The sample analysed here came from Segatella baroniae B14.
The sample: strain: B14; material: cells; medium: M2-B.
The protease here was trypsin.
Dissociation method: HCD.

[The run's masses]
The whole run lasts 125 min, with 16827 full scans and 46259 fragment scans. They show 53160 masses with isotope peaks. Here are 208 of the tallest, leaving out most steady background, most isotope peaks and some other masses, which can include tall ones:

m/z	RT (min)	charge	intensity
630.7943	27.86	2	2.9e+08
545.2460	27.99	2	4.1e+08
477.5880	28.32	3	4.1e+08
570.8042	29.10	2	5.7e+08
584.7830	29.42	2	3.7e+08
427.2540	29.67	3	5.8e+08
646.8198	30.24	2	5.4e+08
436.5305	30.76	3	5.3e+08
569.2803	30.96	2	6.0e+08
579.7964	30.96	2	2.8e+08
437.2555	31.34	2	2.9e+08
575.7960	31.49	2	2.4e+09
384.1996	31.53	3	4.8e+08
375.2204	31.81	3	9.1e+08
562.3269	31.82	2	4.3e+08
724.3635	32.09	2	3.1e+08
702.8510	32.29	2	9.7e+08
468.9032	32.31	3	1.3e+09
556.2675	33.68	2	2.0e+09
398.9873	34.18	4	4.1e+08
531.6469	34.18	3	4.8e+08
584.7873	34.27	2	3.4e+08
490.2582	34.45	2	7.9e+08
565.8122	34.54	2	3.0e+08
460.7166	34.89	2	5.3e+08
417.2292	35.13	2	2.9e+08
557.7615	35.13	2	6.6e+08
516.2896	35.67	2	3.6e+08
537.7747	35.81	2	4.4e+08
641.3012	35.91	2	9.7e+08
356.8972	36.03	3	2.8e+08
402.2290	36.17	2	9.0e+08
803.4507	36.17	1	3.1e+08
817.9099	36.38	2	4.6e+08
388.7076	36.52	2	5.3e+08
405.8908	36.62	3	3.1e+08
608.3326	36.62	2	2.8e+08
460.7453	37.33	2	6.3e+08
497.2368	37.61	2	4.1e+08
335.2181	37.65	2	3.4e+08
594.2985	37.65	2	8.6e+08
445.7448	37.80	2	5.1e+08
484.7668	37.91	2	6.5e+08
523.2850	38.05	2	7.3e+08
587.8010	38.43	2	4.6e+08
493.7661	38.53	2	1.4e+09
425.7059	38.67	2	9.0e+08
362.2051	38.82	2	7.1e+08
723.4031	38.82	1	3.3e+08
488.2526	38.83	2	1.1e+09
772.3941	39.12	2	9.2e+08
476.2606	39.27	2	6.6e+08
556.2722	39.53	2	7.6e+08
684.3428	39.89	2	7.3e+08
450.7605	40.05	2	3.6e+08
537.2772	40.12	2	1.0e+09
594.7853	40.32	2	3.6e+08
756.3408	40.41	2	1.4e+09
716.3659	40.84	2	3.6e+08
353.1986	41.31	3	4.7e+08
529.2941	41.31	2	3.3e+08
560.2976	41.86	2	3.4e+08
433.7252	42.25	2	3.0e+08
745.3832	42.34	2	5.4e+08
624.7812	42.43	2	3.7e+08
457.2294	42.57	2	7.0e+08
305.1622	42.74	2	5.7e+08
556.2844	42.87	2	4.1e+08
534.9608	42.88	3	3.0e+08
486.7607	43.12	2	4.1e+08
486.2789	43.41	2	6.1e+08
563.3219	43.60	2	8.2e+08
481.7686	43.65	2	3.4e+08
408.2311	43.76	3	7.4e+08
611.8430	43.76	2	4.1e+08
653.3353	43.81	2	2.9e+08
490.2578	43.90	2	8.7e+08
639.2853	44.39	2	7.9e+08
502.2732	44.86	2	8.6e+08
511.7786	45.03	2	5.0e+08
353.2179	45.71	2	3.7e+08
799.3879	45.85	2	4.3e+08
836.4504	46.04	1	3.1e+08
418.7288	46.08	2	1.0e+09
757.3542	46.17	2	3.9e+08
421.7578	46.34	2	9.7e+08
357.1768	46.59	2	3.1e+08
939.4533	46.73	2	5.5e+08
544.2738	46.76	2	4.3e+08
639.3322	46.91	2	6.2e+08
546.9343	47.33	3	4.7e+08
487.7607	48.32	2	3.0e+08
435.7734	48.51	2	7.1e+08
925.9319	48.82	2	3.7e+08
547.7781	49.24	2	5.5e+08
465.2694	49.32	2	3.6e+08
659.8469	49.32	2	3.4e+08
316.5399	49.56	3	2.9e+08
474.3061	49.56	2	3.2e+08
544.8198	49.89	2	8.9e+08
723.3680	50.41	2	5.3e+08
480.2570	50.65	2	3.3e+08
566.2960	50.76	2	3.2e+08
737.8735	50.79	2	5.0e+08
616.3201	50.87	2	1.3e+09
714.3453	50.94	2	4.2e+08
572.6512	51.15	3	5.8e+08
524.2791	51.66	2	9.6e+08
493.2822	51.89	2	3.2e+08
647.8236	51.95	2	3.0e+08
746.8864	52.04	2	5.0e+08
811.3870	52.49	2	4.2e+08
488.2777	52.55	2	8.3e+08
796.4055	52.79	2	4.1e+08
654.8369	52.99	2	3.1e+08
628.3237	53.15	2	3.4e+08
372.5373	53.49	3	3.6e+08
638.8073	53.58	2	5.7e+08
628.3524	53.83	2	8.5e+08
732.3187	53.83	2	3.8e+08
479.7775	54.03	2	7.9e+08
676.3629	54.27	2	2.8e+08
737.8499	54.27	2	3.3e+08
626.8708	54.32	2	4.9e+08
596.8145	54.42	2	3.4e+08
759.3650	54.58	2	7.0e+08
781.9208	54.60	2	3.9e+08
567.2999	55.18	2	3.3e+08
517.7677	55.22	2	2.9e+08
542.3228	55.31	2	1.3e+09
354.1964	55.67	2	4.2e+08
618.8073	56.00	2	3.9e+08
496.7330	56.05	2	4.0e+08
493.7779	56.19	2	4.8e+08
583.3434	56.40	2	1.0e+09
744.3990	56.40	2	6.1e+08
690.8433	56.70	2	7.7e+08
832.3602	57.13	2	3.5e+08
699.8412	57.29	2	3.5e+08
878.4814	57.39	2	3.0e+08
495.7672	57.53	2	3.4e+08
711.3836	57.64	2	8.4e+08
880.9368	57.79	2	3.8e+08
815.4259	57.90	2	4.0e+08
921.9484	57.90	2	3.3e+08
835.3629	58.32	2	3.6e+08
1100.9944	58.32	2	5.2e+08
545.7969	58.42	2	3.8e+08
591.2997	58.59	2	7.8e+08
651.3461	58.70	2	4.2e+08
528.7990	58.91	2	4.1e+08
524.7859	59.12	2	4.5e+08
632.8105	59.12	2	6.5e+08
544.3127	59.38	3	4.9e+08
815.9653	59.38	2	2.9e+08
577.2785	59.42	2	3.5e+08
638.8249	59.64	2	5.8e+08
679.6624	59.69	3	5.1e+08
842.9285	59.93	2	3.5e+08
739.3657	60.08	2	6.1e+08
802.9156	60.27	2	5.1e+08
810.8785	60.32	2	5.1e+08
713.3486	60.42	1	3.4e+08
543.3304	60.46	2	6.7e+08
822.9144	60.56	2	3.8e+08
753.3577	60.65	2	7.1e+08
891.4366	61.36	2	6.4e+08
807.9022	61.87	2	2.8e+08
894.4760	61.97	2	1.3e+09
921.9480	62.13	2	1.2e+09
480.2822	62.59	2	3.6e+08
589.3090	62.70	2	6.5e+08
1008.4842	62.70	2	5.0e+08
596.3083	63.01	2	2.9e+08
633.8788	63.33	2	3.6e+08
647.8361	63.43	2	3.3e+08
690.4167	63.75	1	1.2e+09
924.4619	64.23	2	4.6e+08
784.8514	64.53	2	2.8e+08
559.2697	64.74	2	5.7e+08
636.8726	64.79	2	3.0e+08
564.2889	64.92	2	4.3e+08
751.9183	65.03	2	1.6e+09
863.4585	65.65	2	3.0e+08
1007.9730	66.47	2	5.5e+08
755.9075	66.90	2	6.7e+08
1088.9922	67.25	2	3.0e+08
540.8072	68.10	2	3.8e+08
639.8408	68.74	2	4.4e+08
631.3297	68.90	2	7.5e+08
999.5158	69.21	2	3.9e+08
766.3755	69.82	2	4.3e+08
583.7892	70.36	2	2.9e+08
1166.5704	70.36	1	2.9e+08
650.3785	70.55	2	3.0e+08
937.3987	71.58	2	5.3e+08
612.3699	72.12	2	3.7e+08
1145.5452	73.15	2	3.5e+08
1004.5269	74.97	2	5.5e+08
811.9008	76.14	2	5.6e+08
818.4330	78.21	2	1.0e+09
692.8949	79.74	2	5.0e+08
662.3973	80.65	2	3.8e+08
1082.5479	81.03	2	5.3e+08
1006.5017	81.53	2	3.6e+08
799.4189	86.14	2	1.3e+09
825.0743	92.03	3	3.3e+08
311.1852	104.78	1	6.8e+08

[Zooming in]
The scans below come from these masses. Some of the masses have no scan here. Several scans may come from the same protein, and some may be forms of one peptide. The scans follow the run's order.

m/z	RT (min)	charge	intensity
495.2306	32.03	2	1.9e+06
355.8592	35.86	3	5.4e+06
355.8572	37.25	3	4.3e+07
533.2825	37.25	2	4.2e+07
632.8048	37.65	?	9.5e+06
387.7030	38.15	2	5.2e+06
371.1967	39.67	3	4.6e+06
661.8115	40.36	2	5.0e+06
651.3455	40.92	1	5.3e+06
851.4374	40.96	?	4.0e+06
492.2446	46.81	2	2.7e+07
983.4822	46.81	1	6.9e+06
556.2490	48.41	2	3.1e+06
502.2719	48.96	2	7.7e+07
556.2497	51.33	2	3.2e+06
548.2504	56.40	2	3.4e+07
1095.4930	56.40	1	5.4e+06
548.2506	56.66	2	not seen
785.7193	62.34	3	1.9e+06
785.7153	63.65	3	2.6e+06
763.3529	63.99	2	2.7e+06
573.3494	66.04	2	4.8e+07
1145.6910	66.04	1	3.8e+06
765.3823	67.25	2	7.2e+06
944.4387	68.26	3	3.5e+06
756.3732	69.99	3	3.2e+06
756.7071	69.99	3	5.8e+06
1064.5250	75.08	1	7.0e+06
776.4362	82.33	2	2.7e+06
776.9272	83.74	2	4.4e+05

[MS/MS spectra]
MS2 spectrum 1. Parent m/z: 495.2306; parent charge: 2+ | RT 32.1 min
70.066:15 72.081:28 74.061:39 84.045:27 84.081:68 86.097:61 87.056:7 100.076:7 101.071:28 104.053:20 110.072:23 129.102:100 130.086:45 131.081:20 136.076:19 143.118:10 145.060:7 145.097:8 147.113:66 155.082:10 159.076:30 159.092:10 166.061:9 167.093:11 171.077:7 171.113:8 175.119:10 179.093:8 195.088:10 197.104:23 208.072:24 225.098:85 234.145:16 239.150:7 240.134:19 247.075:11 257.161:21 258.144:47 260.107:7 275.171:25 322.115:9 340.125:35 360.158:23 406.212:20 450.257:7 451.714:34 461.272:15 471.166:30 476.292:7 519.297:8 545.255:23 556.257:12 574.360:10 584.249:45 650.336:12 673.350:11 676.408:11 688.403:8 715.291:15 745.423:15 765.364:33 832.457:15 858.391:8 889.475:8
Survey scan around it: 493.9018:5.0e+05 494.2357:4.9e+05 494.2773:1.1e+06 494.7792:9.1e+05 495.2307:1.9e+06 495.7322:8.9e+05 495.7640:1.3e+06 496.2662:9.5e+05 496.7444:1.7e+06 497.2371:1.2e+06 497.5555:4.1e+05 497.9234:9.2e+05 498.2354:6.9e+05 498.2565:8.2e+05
Fragment ions: 129.102 = y1-H2O; 225.098 = b2; 84.081 = imm(K-NH3); 147.113 = y1; 86.097 = imm(L/I); 258.144 = y2-NH3; 584.249 = b5; 130.086 = y1-NH3; 340.125 = b3; 451.714 = y7++; 765.364 = y6; 471.166 = b4; 101.071 = imm(Q); 84.045 = imm(Q-NH3); 275.171 = y2; 110.072 = imm(H); 360.158 = internal DML; 197.104 = a2; 257.161 = y2-H2O; 104.053 = imm(M); 406.212 = y3; 715.291 = b6; 650.336 = y5; 556.257 = a5; 247.075 = internal DM; 322.115 = b3-H2O; 519.297 = y4; 260.107 = internal MQ
Putative peptide: SHDMLMQK
Probability: 99%
Lower-ranked matches: none
Likely co-fragmented peptide: TGSGNINLSK/2 at m/z 495.77, with 159.076 = b2; 234.145 = y2; 461.272 = y4; 574.360 = y5; 688.403 = y6; 745.423 = y7; 832.457 = y8; 889.475 = y9

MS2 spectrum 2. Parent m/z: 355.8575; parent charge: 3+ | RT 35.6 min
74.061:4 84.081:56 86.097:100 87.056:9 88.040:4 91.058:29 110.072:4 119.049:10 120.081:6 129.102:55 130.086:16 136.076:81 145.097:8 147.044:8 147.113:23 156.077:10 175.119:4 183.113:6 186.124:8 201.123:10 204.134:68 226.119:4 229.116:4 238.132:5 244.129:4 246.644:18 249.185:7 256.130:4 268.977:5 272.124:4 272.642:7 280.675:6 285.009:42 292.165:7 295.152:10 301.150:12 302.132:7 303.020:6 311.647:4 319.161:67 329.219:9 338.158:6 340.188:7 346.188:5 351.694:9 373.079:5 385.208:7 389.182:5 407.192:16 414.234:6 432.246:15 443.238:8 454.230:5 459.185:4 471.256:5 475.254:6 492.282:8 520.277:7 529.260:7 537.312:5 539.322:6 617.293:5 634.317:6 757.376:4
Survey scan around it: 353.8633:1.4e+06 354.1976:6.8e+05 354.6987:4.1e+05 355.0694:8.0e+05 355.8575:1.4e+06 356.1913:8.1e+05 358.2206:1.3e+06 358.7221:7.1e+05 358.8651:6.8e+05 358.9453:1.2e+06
Fragment ions: 86.097 = imm(L/I); 136.076 = imm(Y); 204.134 = y2; 319.161 = y3; 84.081 = imm(K-NH3); 129.102 = y1-H2O; 147.113 = y1; 130.086 = y1-NH3; 407.192 = b3; 432.246 = y4; 301.150 = y3-H2O; 201.123 = internal DI-CO; 87.056 = imm(N); 492.282 = a4; 443.238 = y8-NH3++; 186.124 = y2-H2O; 292.165 = b2; 520.277 = b4; 302.132 = y3-NH3; 529.260 = y5-NH3; 634.317 = b5; 414.234 = y4-H2O; 617.293 = b5-NH3; 389.182 = b3-H2O; 471.256 = internal KDIN; 244.129 = internal KD; 229.116 = internal DI; 757.376 = y7-NH3; 74.061 = y1++; 88.040 = imm(D)
Putative peptide: YKDINLDGK
Probability: 99%
Lower-ranked matches: none

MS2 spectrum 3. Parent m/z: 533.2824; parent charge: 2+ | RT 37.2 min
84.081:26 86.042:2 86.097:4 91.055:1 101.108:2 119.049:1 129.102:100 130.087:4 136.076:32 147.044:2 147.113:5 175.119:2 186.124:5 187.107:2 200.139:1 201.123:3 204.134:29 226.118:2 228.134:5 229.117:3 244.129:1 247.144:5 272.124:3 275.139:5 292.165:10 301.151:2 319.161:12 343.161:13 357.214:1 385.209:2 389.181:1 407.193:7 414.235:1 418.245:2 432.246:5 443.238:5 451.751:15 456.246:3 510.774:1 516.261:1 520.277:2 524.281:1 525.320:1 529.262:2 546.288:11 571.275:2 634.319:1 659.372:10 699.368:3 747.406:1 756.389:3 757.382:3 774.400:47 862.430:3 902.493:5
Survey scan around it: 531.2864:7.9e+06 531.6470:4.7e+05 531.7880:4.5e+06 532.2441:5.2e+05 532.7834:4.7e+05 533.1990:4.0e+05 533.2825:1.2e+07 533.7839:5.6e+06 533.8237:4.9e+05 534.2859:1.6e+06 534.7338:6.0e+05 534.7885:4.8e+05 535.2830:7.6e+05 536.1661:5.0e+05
The same neutral mass as scan 2, at another charge, but 2 min later. Recurring here: that scan's b2, b3, b4, b5, y1, y2, y3 and y4.
Fragment ions: 129.102 = y1-H2O; 774.400 = y7; 136.076 = imm(Y); 204.134 = y2; 84.081 = imm(K-NH3); 451.751 = y8++; 343.161 = internal DIN; 319.161 = y3; 546.288 = y5; 659.372 = y6; 292.165 = b2; 407.193 = b3; 432.246 = y4; 147.113 = y1; 443.238 = y8-NH3++; 275.139 = b2-NH3; 186.124 = y2-H2O; 228.134 = internal IN; 902.493 = y8; 86.097 = imm(L/I); 130.087 = y1-NH3; 201.123 = internal DI-CO; 229.117 = internal DI; 456.246 = internal DINL; 756.389 = y7-H2O; 862.430 = b7; 529.262 = y5-NH3; 187.107 = y2-NH3; 101.108 = imm(K); 301.151 = y3-H2O; 520.277 = b4; 414.235 = y4-H2O; 524.281 = parent-H2O++; 200.139 = internal IN-CO; 244.129 = internal KD; 357.214 = internal KDI; 389.181 = b3-H2O; 747.406 = b6; 634.319 = b5
Putative peptide: YKDINLDGK
Probability: 99%
Lower-ranked matches: none

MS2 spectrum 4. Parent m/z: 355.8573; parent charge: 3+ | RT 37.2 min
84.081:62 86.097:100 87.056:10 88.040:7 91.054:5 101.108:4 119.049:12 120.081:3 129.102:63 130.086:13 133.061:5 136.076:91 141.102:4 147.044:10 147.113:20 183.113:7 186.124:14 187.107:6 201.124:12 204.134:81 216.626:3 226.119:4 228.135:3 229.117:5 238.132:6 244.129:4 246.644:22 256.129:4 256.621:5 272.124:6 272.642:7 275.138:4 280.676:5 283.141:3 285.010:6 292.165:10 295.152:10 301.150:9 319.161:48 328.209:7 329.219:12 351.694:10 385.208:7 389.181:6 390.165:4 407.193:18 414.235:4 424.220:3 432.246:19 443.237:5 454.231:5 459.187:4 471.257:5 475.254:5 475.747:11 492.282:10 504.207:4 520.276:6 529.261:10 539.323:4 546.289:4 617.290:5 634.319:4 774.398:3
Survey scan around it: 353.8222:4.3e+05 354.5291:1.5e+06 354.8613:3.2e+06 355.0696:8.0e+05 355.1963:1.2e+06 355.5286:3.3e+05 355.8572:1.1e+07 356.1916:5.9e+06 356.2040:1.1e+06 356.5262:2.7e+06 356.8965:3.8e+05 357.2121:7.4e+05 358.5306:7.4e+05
The same neutral mass as scan 3, in a different charge state and at about the same time. The peaks in common include scan 3's b4, b5, y1, y2, y3, y4, y5 and y7.
Fragment ions: 86.097 = imm(L/I); 136.076 = imm(Y); 204.134 = y2; 129.102 = y1-H2O; 84.081 = imm(K-NH3); 319.161 = y3; 147.113 = y1; 432.246 = y4; 407.193 = b3; 186.124 = y2-H2O; 130.086 = y1-NH3; 201.124 = internal DI-CO; 292.165 = b2; 492.282 = a4; 87.056 = imm(N); 529.261 = y5-NH3; 301.150 = y3-H2O; 88.040 = imm(D); 520.276 = b4; 187.107 = y2-NH3; 389.181 = b3-H2O; 443.237 = y8-NH3++; 471.257 = internal KDIN; 229.117 = internal DI; 617.290 = b5-NH3; 546.289 = y5; 244.129 = internal KD; 414.235 = y4-H2O; 634.319 = b5; 101.108 = imm(K); 390.165 = b3-NH3; 275.138 = b2-NH3; 216.626 = y4++; 774.398 = y7; 228.135 = internal IN
Putative peptide: YKDINLDGK
Probability: 99%
Lower-ranked matches: none

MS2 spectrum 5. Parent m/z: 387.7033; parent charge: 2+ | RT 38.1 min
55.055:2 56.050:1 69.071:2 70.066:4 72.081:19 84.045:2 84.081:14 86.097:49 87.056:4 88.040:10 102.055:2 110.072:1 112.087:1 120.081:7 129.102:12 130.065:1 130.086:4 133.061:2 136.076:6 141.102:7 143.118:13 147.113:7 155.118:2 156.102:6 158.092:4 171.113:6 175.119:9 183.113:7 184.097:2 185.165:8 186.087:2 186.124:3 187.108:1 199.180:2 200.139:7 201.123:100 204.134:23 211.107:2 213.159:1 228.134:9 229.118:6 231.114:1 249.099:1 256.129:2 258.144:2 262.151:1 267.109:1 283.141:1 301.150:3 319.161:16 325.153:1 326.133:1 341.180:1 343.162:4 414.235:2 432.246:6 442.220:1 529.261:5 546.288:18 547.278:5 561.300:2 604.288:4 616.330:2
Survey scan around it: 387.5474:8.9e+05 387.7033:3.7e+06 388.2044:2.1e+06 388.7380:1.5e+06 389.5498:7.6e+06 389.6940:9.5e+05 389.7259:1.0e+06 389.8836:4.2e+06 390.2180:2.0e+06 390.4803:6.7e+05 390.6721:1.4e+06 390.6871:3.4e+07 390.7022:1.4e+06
Relative to scan 4, this peptide measures about 291.16 Da lighter. Shared peaks include that scan's y1, y2, y3, y4 and y5. Moved by the same mass: scan 4's b4 to 229.118 (b2 here), b5 to 343.162 (b3 here).
Fragment ions: 201.123 = a2; 86.097 = imm(L/I); 204.134 = y2; 546.288 = y5; 319.161 = y3; 84.081 = imm(K-NH3); 129.102 = y1-H2O; 88.040 = a1; 228.134 = internal IN; 147.113 = y1; 200.139 = internal IN-CO; 229.118 = b2; 432.246 = y4; 529.261 = y5-NH3; 87.056 = imm(N); 130.086 = y1-NH3; 343.162 = b3; 301.150 = y3-H2O; 186.124 = y2-H2O; 211.107 = b2-H2O; 414.235 = y4-H2O; 326.133 = b3-NH3; 187.108 = y2-NH3; 325.153 = b3-H2O
Putative peptide: DINLDGK
Probability: 98%
Lower-ranked matches: none

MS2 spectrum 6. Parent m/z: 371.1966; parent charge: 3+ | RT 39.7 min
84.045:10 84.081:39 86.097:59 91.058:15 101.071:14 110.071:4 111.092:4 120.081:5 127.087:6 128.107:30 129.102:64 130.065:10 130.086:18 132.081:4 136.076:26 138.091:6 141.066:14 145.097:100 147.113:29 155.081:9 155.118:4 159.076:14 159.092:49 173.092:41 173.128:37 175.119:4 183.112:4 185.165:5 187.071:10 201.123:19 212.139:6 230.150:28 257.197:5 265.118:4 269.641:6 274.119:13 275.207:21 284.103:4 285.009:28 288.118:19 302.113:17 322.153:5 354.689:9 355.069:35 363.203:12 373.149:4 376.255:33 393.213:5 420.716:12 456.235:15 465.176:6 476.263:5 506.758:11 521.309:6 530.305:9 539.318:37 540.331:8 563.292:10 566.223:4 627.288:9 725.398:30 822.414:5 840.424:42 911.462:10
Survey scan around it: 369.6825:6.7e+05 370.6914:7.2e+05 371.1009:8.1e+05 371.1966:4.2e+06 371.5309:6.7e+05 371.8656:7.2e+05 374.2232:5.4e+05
Fragment ions: 129.102 = y1-H2O; 159.092 = imm(W); 840.424 = y6; 84.081 = imm(K-NH3); 539.318 = y4; 173.128 = a2; 376.255 = y3; 725.398 = y5; 147.113 = y1; 136.076 = imm(Y); 275.207 = y2; 201.123 = b2; 288.118 = internal TAD; 130.086 = y1-NH3; 456.235 = y7++; 420.716 = y6++; 363.203 = y5++; 506.758 = y8++; 911.462 = y7; 354.689 = y5-NH3++; 465.176 = internal DWY; 521.309 = y4-H2O; 393.213 = internal YTK; 257.197 = y2-H2O; 822.414 = y6-H2O; 566.223 = internal DWYT; 373.149 = internal ADW; 183.112 = b2-H2O
Putative peptide: VTADWYTKK
Probability: 99%
Lower-ranked matches: none

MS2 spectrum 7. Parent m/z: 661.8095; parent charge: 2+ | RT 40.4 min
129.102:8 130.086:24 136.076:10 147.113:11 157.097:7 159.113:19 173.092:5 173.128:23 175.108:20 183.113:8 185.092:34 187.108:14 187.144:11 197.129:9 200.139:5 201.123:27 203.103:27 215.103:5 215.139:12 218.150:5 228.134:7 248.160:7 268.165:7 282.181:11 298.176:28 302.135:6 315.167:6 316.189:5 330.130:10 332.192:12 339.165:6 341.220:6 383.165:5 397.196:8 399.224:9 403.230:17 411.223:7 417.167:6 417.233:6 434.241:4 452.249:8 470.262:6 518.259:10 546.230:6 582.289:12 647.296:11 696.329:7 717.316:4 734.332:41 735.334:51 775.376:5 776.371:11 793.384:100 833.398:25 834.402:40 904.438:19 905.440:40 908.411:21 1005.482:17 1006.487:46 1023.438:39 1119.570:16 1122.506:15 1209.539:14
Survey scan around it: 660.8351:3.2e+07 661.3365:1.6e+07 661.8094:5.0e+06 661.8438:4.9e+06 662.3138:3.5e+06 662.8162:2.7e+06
Fragment ions: 793.384 = y7; 1023.438 = y9; 201.123 = b2; 130.086 = y1-NH3; 173.128 = a2; 908.411 = y8; 1122.506 = y10; 1209.539 = y11; 582.289 = y5; 282.181 = b3-H2O; 147.113 = y1; 330.130 = internal VDD; 136.076 = imm(Y); 129.102 = y1-H2O; 397.196 = y7++; 183.113 = b2-H2O; 696.329 = y6; 411.223 = y3; 248.160 = y2; 302.135 = internal SVD; 546.230 = internal PNGNY; 383.165 = internal PNGN; 775.376 = y7-H2O
Putative peptide: LSVDDPNGNYTK
Probability: 90%
Lower-ranked matches: none

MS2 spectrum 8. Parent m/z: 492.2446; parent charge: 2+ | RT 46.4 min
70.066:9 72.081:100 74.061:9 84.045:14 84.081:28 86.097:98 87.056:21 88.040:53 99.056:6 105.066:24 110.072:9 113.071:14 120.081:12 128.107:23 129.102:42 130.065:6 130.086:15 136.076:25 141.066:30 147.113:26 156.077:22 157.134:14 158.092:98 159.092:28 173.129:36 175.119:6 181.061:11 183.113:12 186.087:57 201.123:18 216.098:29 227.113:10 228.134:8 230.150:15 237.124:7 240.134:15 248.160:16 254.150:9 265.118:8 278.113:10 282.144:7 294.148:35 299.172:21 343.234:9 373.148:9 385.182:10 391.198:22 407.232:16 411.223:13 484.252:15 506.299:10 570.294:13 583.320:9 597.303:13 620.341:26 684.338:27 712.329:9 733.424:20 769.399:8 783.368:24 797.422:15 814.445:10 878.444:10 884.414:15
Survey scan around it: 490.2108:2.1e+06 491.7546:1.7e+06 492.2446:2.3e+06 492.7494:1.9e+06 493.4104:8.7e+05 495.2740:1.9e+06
Relative to scan 6, the neutral mass is about 128.09 Da lighter. The peaks in common include scan 6's b2 and y1. Moved by the same mass: scan 6's y3 to 248.160 (y2 here), y4 to 411.223 (y3 here), y5 to 597.303 (y4 here), y6 to 712.329 (y5 here), y7 to 783.368 (y6 here).
Fragment ions: 72.081 = imm(V); 88.040 = imm(D); 129.102 = y1-H2O; 173.129 = a2; 159.092 = imm(W); 84.081 = imm(K-NH3); 147.113 = y1; 136.076 = imm(Y); 783.368 = y6; 201.123 = b2; 248.160 = y2; 884.414 = y7; 130.086 = y1-NH3; 230.150 = y2-H2O; 411.223 = y3; 597.303 = y4; 183.113 = b2-H2O; 74.061 = imm(T); 254.150 = b3-H2O; 373.148 = internal ADW; 712.329 = y5
Putative peptide: VTADWYTK
Probability: 99%
Lower-ranked matches: none
Likely co-fragmented peptide: NAINYLM[+15.9949]K/2 at m/z 491.75, with 186.087 = b2; 294.148 = y2; 299.172 = b3; 407.232 = y3; 570.294 = y4; 684.338 = y5; 797.422 = y6

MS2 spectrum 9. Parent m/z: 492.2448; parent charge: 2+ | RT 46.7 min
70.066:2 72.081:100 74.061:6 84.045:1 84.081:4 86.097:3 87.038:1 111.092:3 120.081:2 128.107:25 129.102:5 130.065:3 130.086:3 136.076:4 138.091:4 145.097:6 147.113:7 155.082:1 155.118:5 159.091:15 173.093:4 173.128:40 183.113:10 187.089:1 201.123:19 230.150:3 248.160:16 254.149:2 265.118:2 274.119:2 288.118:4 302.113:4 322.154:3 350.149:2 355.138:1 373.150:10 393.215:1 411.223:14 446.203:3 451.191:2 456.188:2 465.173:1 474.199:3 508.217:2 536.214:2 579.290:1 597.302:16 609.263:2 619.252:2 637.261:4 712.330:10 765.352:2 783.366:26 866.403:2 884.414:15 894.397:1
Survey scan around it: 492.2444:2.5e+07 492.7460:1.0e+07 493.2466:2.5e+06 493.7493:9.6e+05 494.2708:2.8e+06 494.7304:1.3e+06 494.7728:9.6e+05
The same precursor as scan 8 and at about the same time. Shared peaks include that scan's b2, y1, y2, y3, y4, y5, y6 and y7.
Fragment ions: 72.081 = imm(V); 173.128 = a2; 783.366 = y6; 201.123 = b2; 248.160 = y2; 597.302 = y4; 884.414 = y7; 159.091 = imm(W); 411.223 = y3; 712.330 = y5; 183.113 = b2-H2O; 373.150 = internal ADW; 147.113 = y1; 74.061 = imm(T); 145.097 = internal TA-CO; 129.102 = y1-H2O; 288.118 = internal TAD; 302.113 = internal DW; 173.093 = internal TA; 84.081 = imm(K-NH3); 136.076 = imm(Y); 130.086 = y1-NH3; 230.150 = y2-H2O; 474.199 = internal TADW; 322.154 = internal WY-CO; 254.149 = b3-H2O; 265.118 = internal YT; 536.214 = internal ADWY; 350.149 = internal WY; 765.352 = y6-H2O; 866.403 = y7-H2O; 274.119 = internal DW-CO; 393.215 = y3-H2O; 155.082 = internal TA-H2O; 465.173 = internal DWY; 579.290 = y4-H2O
Putative peptide: VTADWYTK
Probability: 99%
Lower-ranked matches: none

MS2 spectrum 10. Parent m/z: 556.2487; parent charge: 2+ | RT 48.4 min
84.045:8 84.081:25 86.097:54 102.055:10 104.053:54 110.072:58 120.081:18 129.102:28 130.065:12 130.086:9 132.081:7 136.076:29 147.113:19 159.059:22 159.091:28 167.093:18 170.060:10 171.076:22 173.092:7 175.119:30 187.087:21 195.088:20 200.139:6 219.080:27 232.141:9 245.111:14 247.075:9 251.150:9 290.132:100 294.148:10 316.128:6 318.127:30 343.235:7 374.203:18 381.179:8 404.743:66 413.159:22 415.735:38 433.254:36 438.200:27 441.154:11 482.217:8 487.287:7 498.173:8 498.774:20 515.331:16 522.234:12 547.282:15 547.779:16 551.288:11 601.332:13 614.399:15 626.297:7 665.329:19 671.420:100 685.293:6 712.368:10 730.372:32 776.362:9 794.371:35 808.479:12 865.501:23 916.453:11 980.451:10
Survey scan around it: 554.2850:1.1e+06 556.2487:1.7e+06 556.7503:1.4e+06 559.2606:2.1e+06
Fragment ions: 290.132 = a2; 104.053 = imm(M); 86.097 = imm(L/I); 794.371 = y7; 730.372 = y7-CH4SO; 318.127 = b2; 159.091 = imm(W); 129.102 = y1-H2O; 438.200 = y4; 84.081 = imm(K-NH3); 665.329 = y6; 147.113 = y1; 374.203 = y4-CH4SO; 601.332 = y6-CH4SO; 551.288 = y5; 916.453 = y8-CH4SO; 980.451 = y8; 294.148 = y2; 102.055 = imm(E); 130.086 = y1-NH3; 776.362 = y7-H2O; 84.045 = imm(E-H2O); 482.217 = y8-NH3++; 381.179 = y3; 487.287 = y5-CH4SO
Putative peptide: MWENIGSM[+15.9949]K
Probability: 99%
Lower-ranked matches: none
Likely co-fragmented peptide: DMGHGVNLIR/2 at m/z 556.29, with 175.119 = y1; 247.075 = b2; 441.154 = b4; 498.173 = b5; 515.331 = y4; 614.399 = y5; 671.420 = y6; 808.479 = y7; 865.501 = y8

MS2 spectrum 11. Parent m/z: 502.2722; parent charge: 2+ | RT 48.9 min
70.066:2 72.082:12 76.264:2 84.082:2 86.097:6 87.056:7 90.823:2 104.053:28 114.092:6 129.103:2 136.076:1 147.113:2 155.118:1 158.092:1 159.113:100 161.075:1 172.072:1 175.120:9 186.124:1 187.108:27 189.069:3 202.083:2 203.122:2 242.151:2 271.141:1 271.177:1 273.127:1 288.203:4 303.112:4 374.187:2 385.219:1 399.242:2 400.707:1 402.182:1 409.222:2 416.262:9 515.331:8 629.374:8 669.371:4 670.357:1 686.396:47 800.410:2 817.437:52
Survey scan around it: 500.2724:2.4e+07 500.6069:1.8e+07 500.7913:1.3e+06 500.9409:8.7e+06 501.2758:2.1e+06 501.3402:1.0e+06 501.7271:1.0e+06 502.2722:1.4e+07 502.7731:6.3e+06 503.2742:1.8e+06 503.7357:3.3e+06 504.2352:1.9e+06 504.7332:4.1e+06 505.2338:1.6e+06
Fragment ions: 159.113 = a2; 817.437 = y7; 686.396 = y6; 104.053 = imm(M); 187.108 = b2; 72.082 = imm(V); 416.262 = y3; 175.120 = y1; 629.374 = y5; 515.331 = y4; 87.056 = imm(N); 86.097 = imm(L/I); 288.203 = y2; 303.112 = internal MGN; 669.371 = y6-NH3; 189.069 = internal MG; 800.410 = y7-NH3; 409.222 = y7++; 242.151 = internal QL; 402.182 = internal VMGN; 400.707 = y7-NH3++; 161.075 = internal MG-CO; 158.092 = y1-NH3; 271.141 = internal GNV; 271.177 = y2-NH3; 172.072 = internal GN
Putative peptide: SVMGNVQLR
Probability: 99%
Lower-ranked matches: none

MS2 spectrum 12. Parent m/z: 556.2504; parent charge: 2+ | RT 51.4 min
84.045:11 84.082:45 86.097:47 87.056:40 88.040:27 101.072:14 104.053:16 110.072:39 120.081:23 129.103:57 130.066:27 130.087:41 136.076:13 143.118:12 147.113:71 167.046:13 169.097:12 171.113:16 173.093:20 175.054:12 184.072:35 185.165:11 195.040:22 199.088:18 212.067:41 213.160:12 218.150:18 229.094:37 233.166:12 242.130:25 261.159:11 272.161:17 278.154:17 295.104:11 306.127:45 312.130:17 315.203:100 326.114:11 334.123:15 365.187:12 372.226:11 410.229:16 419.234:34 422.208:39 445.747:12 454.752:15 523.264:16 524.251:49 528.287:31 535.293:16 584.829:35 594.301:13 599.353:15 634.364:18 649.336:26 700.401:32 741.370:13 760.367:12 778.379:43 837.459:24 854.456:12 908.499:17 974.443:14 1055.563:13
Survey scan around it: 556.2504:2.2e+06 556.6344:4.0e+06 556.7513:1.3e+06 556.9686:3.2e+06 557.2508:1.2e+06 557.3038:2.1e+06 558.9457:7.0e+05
Fragment ions: 147.113 = y1; 129.103 = y1-H2O; 524.251 = parent-CH4SO++; 86.097 = imm(L/I); 306.127 = a2; 84.082 = imm(K-NH3); 778.379 = y7; 130.087 = y1-NH3; 87.056 = imm(N); 422.208 = y4; 649.336 = y6; 278.154 = y2; 535.293 = y5; 104.053 = imm(M); 334.123 = b2; 760.367 = y7-H2O; 365.187 = y3; 84.045 = imm(E-H2O)
Putative peptide: M[+15.9949]WENIGSMK
Probability: 99%
Lower-ranked matches: none

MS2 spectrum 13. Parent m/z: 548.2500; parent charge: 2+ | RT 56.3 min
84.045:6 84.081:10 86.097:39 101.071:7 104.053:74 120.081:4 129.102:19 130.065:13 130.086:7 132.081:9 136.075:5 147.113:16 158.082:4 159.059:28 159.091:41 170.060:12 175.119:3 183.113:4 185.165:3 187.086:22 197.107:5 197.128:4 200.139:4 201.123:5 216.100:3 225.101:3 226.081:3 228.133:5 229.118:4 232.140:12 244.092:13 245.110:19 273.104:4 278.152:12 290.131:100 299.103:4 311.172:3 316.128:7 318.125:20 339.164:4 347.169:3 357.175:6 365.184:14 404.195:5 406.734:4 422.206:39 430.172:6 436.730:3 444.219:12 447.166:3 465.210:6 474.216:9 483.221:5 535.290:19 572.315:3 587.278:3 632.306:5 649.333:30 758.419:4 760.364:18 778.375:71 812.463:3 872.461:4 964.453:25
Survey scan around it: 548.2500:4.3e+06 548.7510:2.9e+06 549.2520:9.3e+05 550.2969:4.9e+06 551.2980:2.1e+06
Against scan 10, the neutral mass is about 16.00 Da lighter. Recurring here: that scan's b2 and y1. Moved by the same mass: scan 10's y2 to 278.152, y3 to 365.184, y4 to 422.206, y5 to 535.290, y6 to 649.333.
Fragment ions: 290.131 = a2; 104.053 = imm(M); 778.375 = y7; 159.091 = imm(W); 86.097 = imm(L/I); 422.206 = y4; 649.333 = y6; 964.453 = y8; 318.125 = b2; 535.290 = y5; 129.102 = y1-H2O; 760.364 = y7-H2O; 147.113 = y1; 365.184 = y3; 244.092 = internal EN; 278.152 = y2; 84.081 = imm(K-NH3); 474.216 = y8-NH3++; 130.086 = y1-NH3; 316.128 = internal WE; 84.045 = imm(E-H2O); 357.175 = internal ENI; 430.172 = internal WEN; 228.133 = internal NI; 404.195 = y4-H2O; 632.306 = y6-NH3; 339.164 = internal ENI-H2O; 200.139 = internal NI-CO; 226.081 = internal EN-H2O; 447.166 = b3
Putative peptide: MWENIGSMK
Probability: 99%
Lower-ranked matches: none

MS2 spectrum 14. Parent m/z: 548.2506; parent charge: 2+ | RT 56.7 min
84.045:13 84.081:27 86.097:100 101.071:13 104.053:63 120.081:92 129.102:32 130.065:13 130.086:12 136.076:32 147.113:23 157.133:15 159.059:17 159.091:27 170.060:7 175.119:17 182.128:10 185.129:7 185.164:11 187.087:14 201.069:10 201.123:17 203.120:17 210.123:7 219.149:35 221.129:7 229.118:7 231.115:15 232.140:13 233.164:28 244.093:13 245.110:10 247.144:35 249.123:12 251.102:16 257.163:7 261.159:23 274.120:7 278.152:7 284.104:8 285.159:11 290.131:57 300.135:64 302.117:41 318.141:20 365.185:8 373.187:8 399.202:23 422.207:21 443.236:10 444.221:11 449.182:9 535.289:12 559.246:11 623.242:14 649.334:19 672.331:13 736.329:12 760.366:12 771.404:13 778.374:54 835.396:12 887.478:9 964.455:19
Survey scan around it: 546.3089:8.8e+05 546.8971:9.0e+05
The same precursor as scan 13 and at about the same time. The peaks in common include scan 13's y1, y2, y3, y4, y5, y6, y7 and y8.
Fragment ions: 86.097 = imm(L/I); 104.053 = imm(M); 290.131 = a2; 778.374 = y7; 129.102 = y1-H2O; 159.091 = imm(W); 84.081 = imm(K-NH3); 147.113 = y1; 422.207 = y4; 964.455 = y8; 649.334 = y6; 84.045 = imm(E-H2O); 130.086 = y1-NH3; 535.289 = y5; 760.366 = y7-H2O; 365.185 = y3; 278.152 = y2
Putative peptide: MWENIGSMK
Probability: 99%
Lower-ranked matches: none

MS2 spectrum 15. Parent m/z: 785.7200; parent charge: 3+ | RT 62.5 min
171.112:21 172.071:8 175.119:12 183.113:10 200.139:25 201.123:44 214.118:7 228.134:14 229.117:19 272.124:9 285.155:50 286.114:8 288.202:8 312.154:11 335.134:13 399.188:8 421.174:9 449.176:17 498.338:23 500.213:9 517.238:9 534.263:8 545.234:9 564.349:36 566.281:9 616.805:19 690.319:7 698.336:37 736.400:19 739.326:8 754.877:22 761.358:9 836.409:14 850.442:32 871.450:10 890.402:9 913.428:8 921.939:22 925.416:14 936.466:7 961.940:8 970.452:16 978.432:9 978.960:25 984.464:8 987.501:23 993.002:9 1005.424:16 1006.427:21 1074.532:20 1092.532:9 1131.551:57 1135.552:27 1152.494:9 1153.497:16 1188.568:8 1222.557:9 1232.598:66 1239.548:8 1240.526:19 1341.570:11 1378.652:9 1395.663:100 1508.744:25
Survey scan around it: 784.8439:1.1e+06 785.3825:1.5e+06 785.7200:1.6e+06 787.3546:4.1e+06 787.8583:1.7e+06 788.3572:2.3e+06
Fragment ions: 1395.663 = y12; 1232.598 = y11; 1131.551 = y10; 285.155 = b3; 698.336 = y12++; 564.349 = y4; 850.442 = y7; 200.139 = internal NL-CO; 1508.744 = y13; 978.960 = y17++; 987.501 = y8; 921.939 = y16++; 754.877 = y13++; 171.112 = b2; 1074.532 = y9; 736.400 = y6; 616.805 = y11++; 449.176 = internal NGNY; 970.452 = y17-NH3++; 836.409 = y14++; 228.134 = internal NL; 335.134 = internal GNY; 175.119 = y1; 566.281 = y10++; 1092.532 = y19++; 913.428 = y16-NH3++; 286.114 = internal NGN; 288.202 = y2; 172.071 = internal NG; 214.118 = internal VN
Putative peptide: AVNLNGNYIYTGSHNGDYIIR picked at isotope +1
Probability: 98%
Lower-ranked matches: none

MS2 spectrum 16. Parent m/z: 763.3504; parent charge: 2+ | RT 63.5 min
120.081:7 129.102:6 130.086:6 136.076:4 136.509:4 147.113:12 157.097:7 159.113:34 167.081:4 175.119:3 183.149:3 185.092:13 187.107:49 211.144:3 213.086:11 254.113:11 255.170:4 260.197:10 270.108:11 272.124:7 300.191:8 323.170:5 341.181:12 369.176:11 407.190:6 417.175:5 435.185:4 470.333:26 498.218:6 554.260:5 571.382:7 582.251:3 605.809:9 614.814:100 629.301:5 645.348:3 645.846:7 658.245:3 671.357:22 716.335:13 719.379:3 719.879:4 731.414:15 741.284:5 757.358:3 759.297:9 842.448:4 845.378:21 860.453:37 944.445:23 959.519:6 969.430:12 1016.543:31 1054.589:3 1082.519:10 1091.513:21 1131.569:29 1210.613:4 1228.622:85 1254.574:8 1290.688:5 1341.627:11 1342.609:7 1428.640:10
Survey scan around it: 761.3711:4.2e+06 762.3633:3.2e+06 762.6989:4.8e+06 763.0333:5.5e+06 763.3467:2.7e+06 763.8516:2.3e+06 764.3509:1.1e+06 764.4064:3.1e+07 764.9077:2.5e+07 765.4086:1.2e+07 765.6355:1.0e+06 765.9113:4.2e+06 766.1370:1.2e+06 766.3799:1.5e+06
Fragment ions: 944.445 = y8; 845.378 = y7; 1091.513 = y9; 185.092 = b2; 716.335 = y6; 254.113 = b3-H2O; 1428.640 = y12; 1254.574 = y10; 272.124 = b3; 157.097 = a2; 120.081 = imm(F); 407.190 = a4; 417.175 = b4-H2O; 554.260 = a5; 629.301 = y5; 435.185 = b4; 167.081 = b2-H2O; 136.076 = imm(Y); 175.119 = y1; 582.251 = b5
Putative peptide: PSSYFVESGSYFR
Probability: 99%
Lower-ranked matches: none

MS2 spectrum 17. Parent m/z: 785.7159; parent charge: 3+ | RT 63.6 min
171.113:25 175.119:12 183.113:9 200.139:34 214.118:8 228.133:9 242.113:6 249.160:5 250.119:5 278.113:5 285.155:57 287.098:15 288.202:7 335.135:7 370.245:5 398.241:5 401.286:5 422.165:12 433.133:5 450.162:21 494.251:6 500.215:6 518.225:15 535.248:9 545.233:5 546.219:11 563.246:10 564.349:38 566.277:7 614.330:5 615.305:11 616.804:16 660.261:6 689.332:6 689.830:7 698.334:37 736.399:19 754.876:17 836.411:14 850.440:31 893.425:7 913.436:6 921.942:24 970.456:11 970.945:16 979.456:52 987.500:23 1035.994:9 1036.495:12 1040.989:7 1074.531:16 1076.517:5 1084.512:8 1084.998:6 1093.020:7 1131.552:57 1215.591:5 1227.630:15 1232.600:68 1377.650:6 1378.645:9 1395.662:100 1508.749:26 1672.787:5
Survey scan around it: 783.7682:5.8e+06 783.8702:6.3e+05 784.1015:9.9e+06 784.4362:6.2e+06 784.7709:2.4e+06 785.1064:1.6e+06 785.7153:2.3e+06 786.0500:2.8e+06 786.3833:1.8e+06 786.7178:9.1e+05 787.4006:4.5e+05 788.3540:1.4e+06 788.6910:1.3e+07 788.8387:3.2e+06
Fragment ions: 1395.662 = y12; 1232.600 = y11; 285.155 = b3; 1131.552 = y10; 979.456 = y17++; 564.349 = y4; 698.334 = y12++; 200.139 = internal NL-CO; 850.440 = y7; 1508.749 = y13; 171.113 = b2; 921.942 = y16++; 987.500 = y8; 450.162 = internal N[+0.9840]GNY; 736.399 = y6; 754.876 = y13++; 1074.531 = y9; 616.804 = y11++; 970.945 = y17-NH3++; 287.098 = internal N[+0.9840]GN; 836.411 = y14++; 1036.495 = y18++ M+1; 175.119 = y1; 228.133 = internal NL; 1035.994 = y18++; 1378.645 = y12-NH3; 214.118 = internal VN; 1084.512 = y19-NH3++; 335.135 = internal GNY; 566.277 = y10++; 1093.020 = y19++; 893.425 = y15++; 288.202 = y2; 689.830 = y12-H2O++ M+1; 494.251 = y8++; 1377.650 = y12-H2O; 689.332 = y12-H2O++; 401.286 = y3; 250.119 = internal NY-CO; 278.113 = internal NY; 398.241 = b4; 370.245 = a4
Putative peptide: AVNLN[+0.9840]GNYIYTGSHNGDYIIR
Probability: 99%
Lower-ranked matches: none

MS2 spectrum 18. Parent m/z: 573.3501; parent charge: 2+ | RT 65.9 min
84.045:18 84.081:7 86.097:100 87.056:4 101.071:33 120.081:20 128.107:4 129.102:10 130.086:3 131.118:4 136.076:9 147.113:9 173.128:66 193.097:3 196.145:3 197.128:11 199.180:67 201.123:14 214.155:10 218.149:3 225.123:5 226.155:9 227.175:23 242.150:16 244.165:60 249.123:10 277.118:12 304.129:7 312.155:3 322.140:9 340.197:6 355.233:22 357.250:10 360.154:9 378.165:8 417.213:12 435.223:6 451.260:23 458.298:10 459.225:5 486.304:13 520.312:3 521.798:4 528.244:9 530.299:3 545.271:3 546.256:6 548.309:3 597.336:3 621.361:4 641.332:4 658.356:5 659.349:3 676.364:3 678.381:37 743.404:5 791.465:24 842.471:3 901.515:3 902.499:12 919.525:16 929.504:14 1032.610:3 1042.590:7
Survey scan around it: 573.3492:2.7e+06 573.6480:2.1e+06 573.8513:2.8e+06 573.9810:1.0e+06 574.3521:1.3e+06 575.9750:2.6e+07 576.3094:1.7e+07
Fragment ions: 86.097 = imm(L/I); 199.180 = a2; 244.165 = y2; 678.381 = y6; 101.071 = imm(Q); 791.465 = y7; 451.260 = y8-H2O++; 227.175 = b2; 355.233 = b3; 84.045 = imm(Q-NH3); 919.525 = y8; 242.150 = internal LQ; 902.499 = y8-NH3; 214.155 = internal LQ-CO; 458.298 = y4; 129.102 = y1-H2O; 357.250 = y3; 226.155 = y2-H2O; 136.076 = imm(Y); 147.113 = y1; 322.140 = internal GYT; 84.081 = imm(K-NH3); 304.129 = internal GYT-H2O; 435.223 = internal IGYT; 621.361 = y5; 130.086 = y1-NH3; 901.515 = y8-H2O; 1032.610 = y9
Putative peptide: LLQIGYTLPK
Probability: 99%
Lower-ranked matches: none
Likely co-fragmented peptide: SIFETVISVEQPNKK/3 at m/z 573.65, with 201.123 = b2; 486.304 = y4; 743.404 = y6; 842.471 = y7; 929.504 = y8; 1042.590 = y9

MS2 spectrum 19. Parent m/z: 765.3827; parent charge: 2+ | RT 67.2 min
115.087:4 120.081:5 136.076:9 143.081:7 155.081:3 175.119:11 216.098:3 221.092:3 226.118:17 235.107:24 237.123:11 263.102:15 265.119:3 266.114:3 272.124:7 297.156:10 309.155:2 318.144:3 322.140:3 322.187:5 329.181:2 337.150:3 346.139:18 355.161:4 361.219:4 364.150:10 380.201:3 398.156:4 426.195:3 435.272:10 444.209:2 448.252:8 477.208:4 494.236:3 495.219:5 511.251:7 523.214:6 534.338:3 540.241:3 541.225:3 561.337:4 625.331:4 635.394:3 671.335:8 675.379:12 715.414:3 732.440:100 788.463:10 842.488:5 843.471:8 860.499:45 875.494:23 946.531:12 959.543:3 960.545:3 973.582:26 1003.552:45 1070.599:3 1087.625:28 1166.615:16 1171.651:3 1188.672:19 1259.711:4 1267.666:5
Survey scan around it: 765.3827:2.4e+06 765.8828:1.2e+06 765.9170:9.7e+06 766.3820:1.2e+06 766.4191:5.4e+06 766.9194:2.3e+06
Fragment ions: 1003.552 = y10; 235.107 = a2; 875.494 = y8; 346.139 = b3-H2O; 1166.615 = y11; 263.102 = b2; 675.379 = y6; 946.531 = y9; 175.119 = y1; 364.150 = b3; 788.463 = y7; 136.076 = imm(Y); 448.252 = y4; 120.081 = imm(F); 1267.666 = y12; 361.219 = y3; 561.337 = y5; 625.331 = y12-H2O++; 216.098 = internal GAS; 322.140 = internal TYG; 329.181 = internal GASL
Putative peptide: DFTYGASLNLSSVR
Probability: 99%
Lower-ranked matches: none

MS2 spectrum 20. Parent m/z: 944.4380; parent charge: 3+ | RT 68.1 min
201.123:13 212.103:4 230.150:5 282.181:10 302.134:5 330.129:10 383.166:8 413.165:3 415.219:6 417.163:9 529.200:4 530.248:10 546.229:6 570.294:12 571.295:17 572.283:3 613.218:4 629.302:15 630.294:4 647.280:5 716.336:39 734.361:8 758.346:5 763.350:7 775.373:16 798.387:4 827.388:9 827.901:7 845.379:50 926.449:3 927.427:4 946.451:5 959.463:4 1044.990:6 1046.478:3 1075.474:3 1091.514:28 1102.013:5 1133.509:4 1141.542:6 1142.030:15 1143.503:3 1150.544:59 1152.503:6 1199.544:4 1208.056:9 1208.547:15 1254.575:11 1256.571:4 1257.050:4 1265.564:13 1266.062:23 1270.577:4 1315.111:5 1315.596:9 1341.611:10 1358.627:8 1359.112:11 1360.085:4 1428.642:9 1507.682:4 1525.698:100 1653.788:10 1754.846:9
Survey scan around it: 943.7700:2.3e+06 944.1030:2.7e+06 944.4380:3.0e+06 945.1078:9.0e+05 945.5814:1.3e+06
Fragment ions: 1525.698 = y13; 1150.544 = y20++; 845.379 = y7; 716.336 = y6; 1091.514 = y9; 1266.062 = y22++ M+1; 629.302 = y5; 1142.030 = y20-NH3++; 1208.547 = y21++ M+1; 201.123 = b2; 1265.564 = y22++; 1254.575 = y10; 1653.788 = y14; 530.248 = b5; 282.181 = b3-H2O; 1341.611 = y11; 330.129 = internal VDD; 1428.642 = y12; 827.388 = y14++; 1754.846 = y15; 1208.056 = y21++; 417.163 = internal SVDD; 383.166 = internal PNGN; 1358.627 = y24++; 763.350 = y13++; 415.219 = b4; 1044.990 = y18++; 546.229 = internal PNGNY; 1141.542 = y20-H2O++; 1315.111 = y23++; 302.134 = internal SVD; 1102.013 = y19++; 230.150 = internal TK; 647.280 = internal PNGNYT; 959.463 = y16++; 927.427 = y8-NH3; 212.103 = internal PN; 1257.050 = y22-NH3++; 1507.682 = y13-H2O; 1256.571 = y22-H2O++; 1199.544 = y21-NH3++; 926.449 = y8-H2O; 1075.474 = b10; 572.283 = y4
Putative peptide: LSVDDPNGNYTKPSSYFVESGSYFR picked at isotope +2
Probability: 99%
Lower-ranked matches: none

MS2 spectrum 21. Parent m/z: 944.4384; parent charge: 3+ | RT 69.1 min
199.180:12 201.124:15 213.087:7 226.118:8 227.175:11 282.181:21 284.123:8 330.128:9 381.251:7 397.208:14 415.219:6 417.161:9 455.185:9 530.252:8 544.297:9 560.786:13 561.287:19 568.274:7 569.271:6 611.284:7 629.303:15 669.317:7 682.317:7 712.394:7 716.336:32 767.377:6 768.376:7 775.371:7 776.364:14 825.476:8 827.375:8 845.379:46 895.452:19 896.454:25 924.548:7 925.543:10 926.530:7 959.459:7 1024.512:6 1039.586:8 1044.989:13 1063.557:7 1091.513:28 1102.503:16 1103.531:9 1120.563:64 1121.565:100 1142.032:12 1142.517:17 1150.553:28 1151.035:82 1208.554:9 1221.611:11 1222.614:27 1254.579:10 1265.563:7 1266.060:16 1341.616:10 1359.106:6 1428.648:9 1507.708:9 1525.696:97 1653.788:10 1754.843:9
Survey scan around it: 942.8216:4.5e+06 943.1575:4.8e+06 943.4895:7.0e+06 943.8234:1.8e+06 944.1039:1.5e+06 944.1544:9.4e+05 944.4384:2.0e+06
Fragment ions: 1525.696 = y13; 1151.035 = y20++; 845.379 = y7; 716.336 = y6; 1091.513 = y9; 282.181 = b3-H2O; 1142.517 = y20-NH3++; 1266.060 = y22++; 1102.503 = y19++; 201.124 = b2; 629.303 = y5; 397.208 = b4-H2O; 1044.989 = y18++; 1142.032 = y20-H2O++; 1653.788 = y14; 1254.579 = y10; 1341.616 = y11; 1428.648 = y12; 330.128 = internal VDD; 417.161 = internal SVDD; 1754.843 = y15; 1208.554 = y21++; 827.375 = y7-H2O; 530.252 = b5; 213.087 = internal DP; 959.459 = y16++; 1359.106 = y24++; 415.219 = b4
Putative peptide: LSVDDPN[+0.9840]GNYTKPSSYFVESGSYFR picked at isotope +1
Probability: 90%
Lower-ranked matches: none

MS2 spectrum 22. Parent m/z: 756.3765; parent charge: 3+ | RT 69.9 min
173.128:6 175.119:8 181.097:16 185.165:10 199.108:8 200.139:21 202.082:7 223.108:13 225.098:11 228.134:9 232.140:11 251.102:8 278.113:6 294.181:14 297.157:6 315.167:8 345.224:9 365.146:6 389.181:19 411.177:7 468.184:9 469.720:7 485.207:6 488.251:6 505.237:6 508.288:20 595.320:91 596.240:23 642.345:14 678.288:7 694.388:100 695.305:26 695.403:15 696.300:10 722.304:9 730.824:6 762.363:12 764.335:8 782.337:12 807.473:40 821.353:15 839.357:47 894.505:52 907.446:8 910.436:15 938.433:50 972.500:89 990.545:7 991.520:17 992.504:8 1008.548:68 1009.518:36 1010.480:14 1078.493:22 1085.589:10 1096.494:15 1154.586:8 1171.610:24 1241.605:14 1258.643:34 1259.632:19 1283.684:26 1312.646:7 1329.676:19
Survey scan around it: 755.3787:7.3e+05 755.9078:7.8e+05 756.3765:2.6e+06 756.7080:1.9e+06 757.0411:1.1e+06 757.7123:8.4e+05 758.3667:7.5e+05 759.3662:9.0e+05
Fragment ions: 694.388 = y6; 595.320 = y5; 1008.548 = y9; 894.505 = y8; 938.433 = b9; 839.357 = b8; 807.473 = y7; 1258.643 = y11; 695.305 = b6; 1171.610 = y10; 596.240 = b5; 1078.493 = b11-H2O; 200.139 = internal QV-CO; 508.288 = y4; 1329.676 = y12; 991.520 = y9-NH3; 1096.494 = b11; 910.436 = a9; 821.353 = b8-H2O; 1241.605 = y11-NH3; 223.108 = internal SY-CO; 782.337 = b7; 232.140 = y2; 225.098 = b2; 722.304 = b14-NH3++; 468.184 = b4; 345.224 = y3; 228.134 = internal QV; 764.335 = b7-H2O; 1154.586 = y10-NH3; 251.102 = internal SY; 175.119 = y1; 315.167 = internal QVS; 411.177 = b8-H2O++; 990.545 = y9-H2O; 202.082 = internal NS; 469.720 = b9++; 1312.646 = y12-NH3; 678.288 = b6-NH3; 297.157 = internal QVS-H2O; 278.113 = internal YN; 505.237 = b10++; 365.146 = internal SYN; 730.824 = b14++
Putative peptide: SHDQQVSGVASYNSLVSYLGR
Probability: 90%
Lower-ranked matches: none

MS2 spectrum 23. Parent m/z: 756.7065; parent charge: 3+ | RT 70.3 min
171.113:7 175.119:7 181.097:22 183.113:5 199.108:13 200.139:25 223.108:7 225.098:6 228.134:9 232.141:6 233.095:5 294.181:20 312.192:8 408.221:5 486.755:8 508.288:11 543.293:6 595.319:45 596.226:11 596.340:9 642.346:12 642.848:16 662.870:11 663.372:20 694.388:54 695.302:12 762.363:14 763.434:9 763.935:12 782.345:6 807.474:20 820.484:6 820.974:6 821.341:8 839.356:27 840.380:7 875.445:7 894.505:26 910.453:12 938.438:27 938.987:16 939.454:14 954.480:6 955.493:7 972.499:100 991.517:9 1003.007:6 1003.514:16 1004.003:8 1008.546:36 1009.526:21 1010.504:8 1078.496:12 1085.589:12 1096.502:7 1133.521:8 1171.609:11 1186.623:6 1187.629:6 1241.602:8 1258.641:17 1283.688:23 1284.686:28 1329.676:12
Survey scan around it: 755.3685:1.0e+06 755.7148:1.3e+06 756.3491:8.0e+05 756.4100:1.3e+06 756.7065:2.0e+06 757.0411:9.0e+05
Fragment ions: 694.388 = y6; 595.319 = y5; 1008.546 = y9; 938.438 = b9; 839.356 = b8; 894.505 = y8; 807.474 = y7; 1258.641 = y11; 1078.496 = b11-H2O; 1329.676 = y12; 1171.609 = y10; 508.288 = y4; 991.517 = y9-NH3; 228.134 = internal GVA; 1096.502 = b11; 175.119 = y1; 955.493 = y18-H2O++; 225.098 = b2; 782.345 = b7; 232.141 = y2
Putative peptide: SHDQQVSGVASYNSLVSYLGR picked at isotope +1
Probability: 99%
Lower-ranked matches: none

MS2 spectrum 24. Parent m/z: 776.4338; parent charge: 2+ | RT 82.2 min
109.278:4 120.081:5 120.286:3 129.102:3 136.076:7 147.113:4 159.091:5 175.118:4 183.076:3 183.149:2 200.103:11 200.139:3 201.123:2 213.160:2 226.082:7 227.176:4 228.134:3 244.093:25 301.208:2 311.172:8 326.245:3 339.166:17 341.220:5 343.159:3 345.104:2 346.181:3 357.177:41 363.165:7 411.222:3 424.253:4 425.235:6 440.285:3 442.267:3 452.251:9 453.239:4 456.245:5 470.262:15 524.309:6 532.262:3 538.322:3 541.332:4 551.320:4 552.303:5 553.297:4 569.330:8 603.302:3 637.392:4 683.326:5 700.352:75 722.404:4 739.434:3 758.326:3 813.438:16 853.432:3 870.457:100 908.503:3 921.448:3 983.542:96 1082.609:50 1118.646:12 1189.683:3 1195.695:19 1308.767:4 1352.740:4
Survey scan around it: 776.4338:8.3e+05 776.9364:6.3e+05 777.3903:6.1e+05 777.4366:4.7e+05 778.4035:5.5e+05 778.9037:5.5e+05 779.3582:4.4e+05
Fragment ions: 870.457 = y8; 983.542 = y9; 700.352 = y6; 1082.609 = y10; 357.177 = b3; 244.093 = b2; 1195.695 = y11; 339.166 = b3-H2O; 813.438 = y7; 470.262 = b4; 452.251 = b4-H2O; 569.330 = b5; 226.082 = b2-H2O; 341.220 = internal NLL; 683.326 = y6-NH3; 159.091 = imm(W); 552.303 = b5-NH3; 551.320 = b5-H2O; 227.176 = internal LL; 541.332 = a5; 722.404 = b7-NH3; 175.118 = y1; 1308.767 = y12; 442.267 = a4; 532.262 = y4; 228.134 = internal NL; 440.285 = internal NLLV; 200.139 = internal NL-CO; 326.245 = internal LLV; 346.181 = y3; 853.432 = y8-NH3; 603.302 = y5; 739.434 = b7; 213.160 = internal LV
Putative peptide: ENLLVLGLPAWNGR
Probability: 99%
Lower-ranked matches: none

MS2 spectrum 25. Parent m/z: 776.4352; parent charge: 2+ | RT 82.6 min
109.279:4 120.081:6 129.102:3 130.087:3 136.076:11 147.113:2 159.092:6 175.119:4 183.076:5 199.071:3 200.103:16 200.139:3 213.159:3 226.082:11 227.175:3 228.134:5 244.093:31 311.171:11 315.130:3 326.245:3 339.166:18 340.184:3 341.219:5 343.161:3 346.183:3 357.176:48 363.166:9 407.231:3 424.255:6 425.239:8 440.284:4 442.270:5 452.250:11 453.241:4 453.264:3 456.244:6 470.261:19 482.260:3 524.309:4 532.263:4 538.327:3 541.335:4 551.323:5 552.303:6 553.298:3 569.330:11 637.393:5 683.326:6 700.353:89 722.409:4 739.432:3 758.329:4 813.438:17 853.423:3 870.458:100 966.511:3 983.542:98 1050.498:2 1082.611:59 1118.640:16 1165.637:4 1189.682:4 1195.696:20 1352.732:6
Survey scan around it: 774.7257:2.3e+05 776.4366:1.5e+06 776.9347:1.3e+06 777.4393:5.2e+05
The same precursor as scan 24 and at about the same time. Shared peaks include that scan's y3, y4, y6, y7, y8, y9, y10 and y11.
Fragment ions: 870.458 = y8; 983.542 = y9; 700.353 = y6; 1082.611 = y10; 357.176 = b3; 244.093 = b2; 1195.696 = y11; 470.261 = b4; 339.166 = b3-H2O; 813.438 = y7; 452.250 = b4-H2O; 569.330 = b5; 226.082 = b2-H2O; 683.326 = y6-NH3; 159.092 = imm(W); 552.303 = b5-NH3; 341.219 = internal NLL; 228.134 = internal NL; 551.323 = b5-H2O; 440.284 = internal NLLV; 541.335 = a5; 532.263 = y4; 722.409 = b7-NH3; 175.119 = y1; 213.159 = internal LV; 326.245 = internal LLV; 346.183 = y3; 739.432 = b7; 966.511 = y9-NH3; 200.139 = internal NL-CO; 227.175 = internal LL
Putative peptide: ENLLVLGLPAWNGR
Probability: 99%
Lower-ranked matches: none

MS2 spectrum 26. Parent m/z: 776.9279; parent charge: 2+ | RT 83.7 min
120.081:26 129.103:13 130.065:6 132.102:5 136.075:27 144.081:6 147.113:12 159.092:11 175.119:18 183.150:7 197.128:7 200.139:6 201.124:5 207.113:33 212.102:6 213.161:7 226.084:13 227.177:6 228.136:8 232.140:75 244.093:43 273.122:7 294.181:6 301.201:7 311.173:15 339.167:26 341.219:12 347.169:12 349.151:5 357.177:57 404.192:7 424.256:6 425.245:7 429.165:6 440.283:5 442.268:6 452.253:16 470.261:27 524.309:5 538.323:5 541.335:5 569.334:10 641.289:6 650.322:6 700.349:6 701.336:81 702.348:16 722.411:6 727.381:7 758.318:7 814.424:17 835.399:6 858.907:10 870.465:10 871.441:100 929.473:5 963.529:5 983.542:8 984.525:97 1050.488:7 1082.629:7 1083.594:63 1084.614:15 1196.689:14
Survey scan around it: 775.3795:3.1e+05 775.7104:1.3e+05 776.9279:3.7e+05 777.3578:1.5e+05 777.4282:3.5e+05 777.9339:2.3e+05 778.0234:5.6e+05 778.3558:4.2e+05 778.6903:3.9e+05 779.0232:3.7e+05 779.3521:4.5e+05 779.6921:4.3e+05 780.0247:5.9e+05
Relative to scan 25, the neutral mass is about 0.99 Da heavier. The peaks in common include scan 25's b2, b3, b4, b5 and y1. Moved by the same mass: that scan's y3 to 347.169, y6 to 701.336, y7 to 814.424, y8 to 871.441, y9 to 984.525.
Fragment ions: 871.441 = y8; 984.525 = y9; 701.336 = y6; 232.140 = y2; 1083.594 = y10; 357.177 = b3; 244.093 = b2; 470.261 = b4; 339.167 = b3-H2O; 175.119 = y1; 814.424 = y7; 452.253 = b4-H2O; 1196.689 = y11; 226.084 = b2-H2O; 341.219 = internal NLL; 347.169 = y3; 159.092 = imm(W); 569.334 = b5; 228.136 = internal NL; 213.161 = internal LV; 200.139 = internal NL-CO; 442.268 = a4; 722.411 = b7-NH3; 227.177 = internal LL; 541.335 = a5
Putative peptide: ENLLVLGLPAWN[+0.9840]GR
Probability: 99%
Lower-ranked matches: none

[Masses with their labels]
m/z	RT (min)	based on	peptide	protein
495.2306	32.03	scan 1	SHDMLMQK	TonB-dependent receptor (D8DV04)
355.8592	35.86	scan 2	YKDINLDGK	TonB-dependent receptor (D8DV04)
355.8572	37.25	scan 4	YKDINLDGK	TonB-dependent receptor (D8DV04)
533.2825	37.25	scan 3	YKDINLDGK	TonB-dependent receptor (D8DV04)
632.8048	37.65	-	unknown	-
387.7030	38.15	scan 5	DINLDGK	TonB-dependent receptor (D8DV04)
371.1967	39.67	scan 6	VTADWYTKK	TonB-dependent receptor (D8DV04)
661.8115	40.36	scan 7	LSVDDPNGNYTK	TonB-dependent receptor (D8DV04)
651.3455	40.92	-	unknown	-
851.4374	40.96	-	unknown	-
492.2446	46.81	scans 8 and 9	VTADWYTK	TonB-dependent receptor (D8DV04)
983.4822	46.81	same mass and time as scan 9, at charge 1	VTADWYTK	TonB-dependent receptor (D8DV04)
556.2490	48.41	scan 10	MWENIGSM[+15.9949]K	TonB-dependent receptor (D8DV04)
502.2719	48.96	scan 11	SVMGNVQLR	TonB-dependent receptor (D8DV04)
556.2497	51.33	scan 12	M[+15.9949]WENIGSMK	TonB-dependent receptor (D8DV04)
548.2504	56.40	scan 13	MWENIGSMK	TonB-dependent receptor (D8DV04)
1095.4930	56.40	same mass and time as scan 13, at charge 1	MWENIGSMK	TonB-dependent receptor (D8DV04)
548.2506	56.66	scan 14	MWENIGSMK	TonB-dependent receptor (D8DV04)
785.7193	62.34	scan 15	AVNLNGNYIYTGSHNGDYIIR picked at isotope +1	TonB-dependent receptor (D8DV04)
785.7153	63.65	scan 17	AVNLN[+0.9840]GNYIYTGSHNGDYIIR	TonB-dependent receptor (D8DV04)
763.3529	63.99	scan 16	PSSYFVESGSYFR	TonB-dependent receptor (D8DV04)
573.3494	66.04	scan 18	LLQIGYTLPK	TonB-dependent receptor (D8DV04)
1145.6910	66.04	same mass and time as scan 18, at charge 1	LLQIGYTLPK	TonB-dependent receptor (D8DV04)
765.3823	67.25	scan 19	DFTYGASLNLSSVR	TonB-dependent receptor (D8DV04)
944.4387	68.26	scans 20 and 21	LSVDDPNGNYTKPSSYFVESGSYFR picked at isotope +2	TonB-dependent receptor (D8DV04)
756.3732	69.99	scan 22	SHDQQVSGVASYNSLVSYLGR	TonB-dependent receptor (D8DV04)
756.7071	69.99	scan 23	SHDQQVSGVASYNSLVSYLGR picked at isotope +1	TonB-dependent receptor (D8DV04)
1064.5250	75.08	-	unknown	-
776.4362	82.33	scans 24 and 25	ENLLVLGLPAWNGR	TonB-dependent receptor (D8DV04)
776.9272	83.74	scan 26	ENLLVLGLPAWN[+0.9840]GR	TonB-dependent receptor (D8DV04)

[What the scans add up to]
- Scans 1, 2, 3, 4, 5, 6, 7, 8, 9, 10, 11, 12, 13, 14, 15, 16, 17, 18, 19, 20, 21, 22, 23, 24, 25 and 26: 15 peptides of TonB-dependent receptor (PBR_0283, D8DV04, Segatella baroniae). These scans cover residues 688-717, 855-885, 901-914, 917-937, 984-992, 1072-1096 and 1099-1117 of its 1168 residues.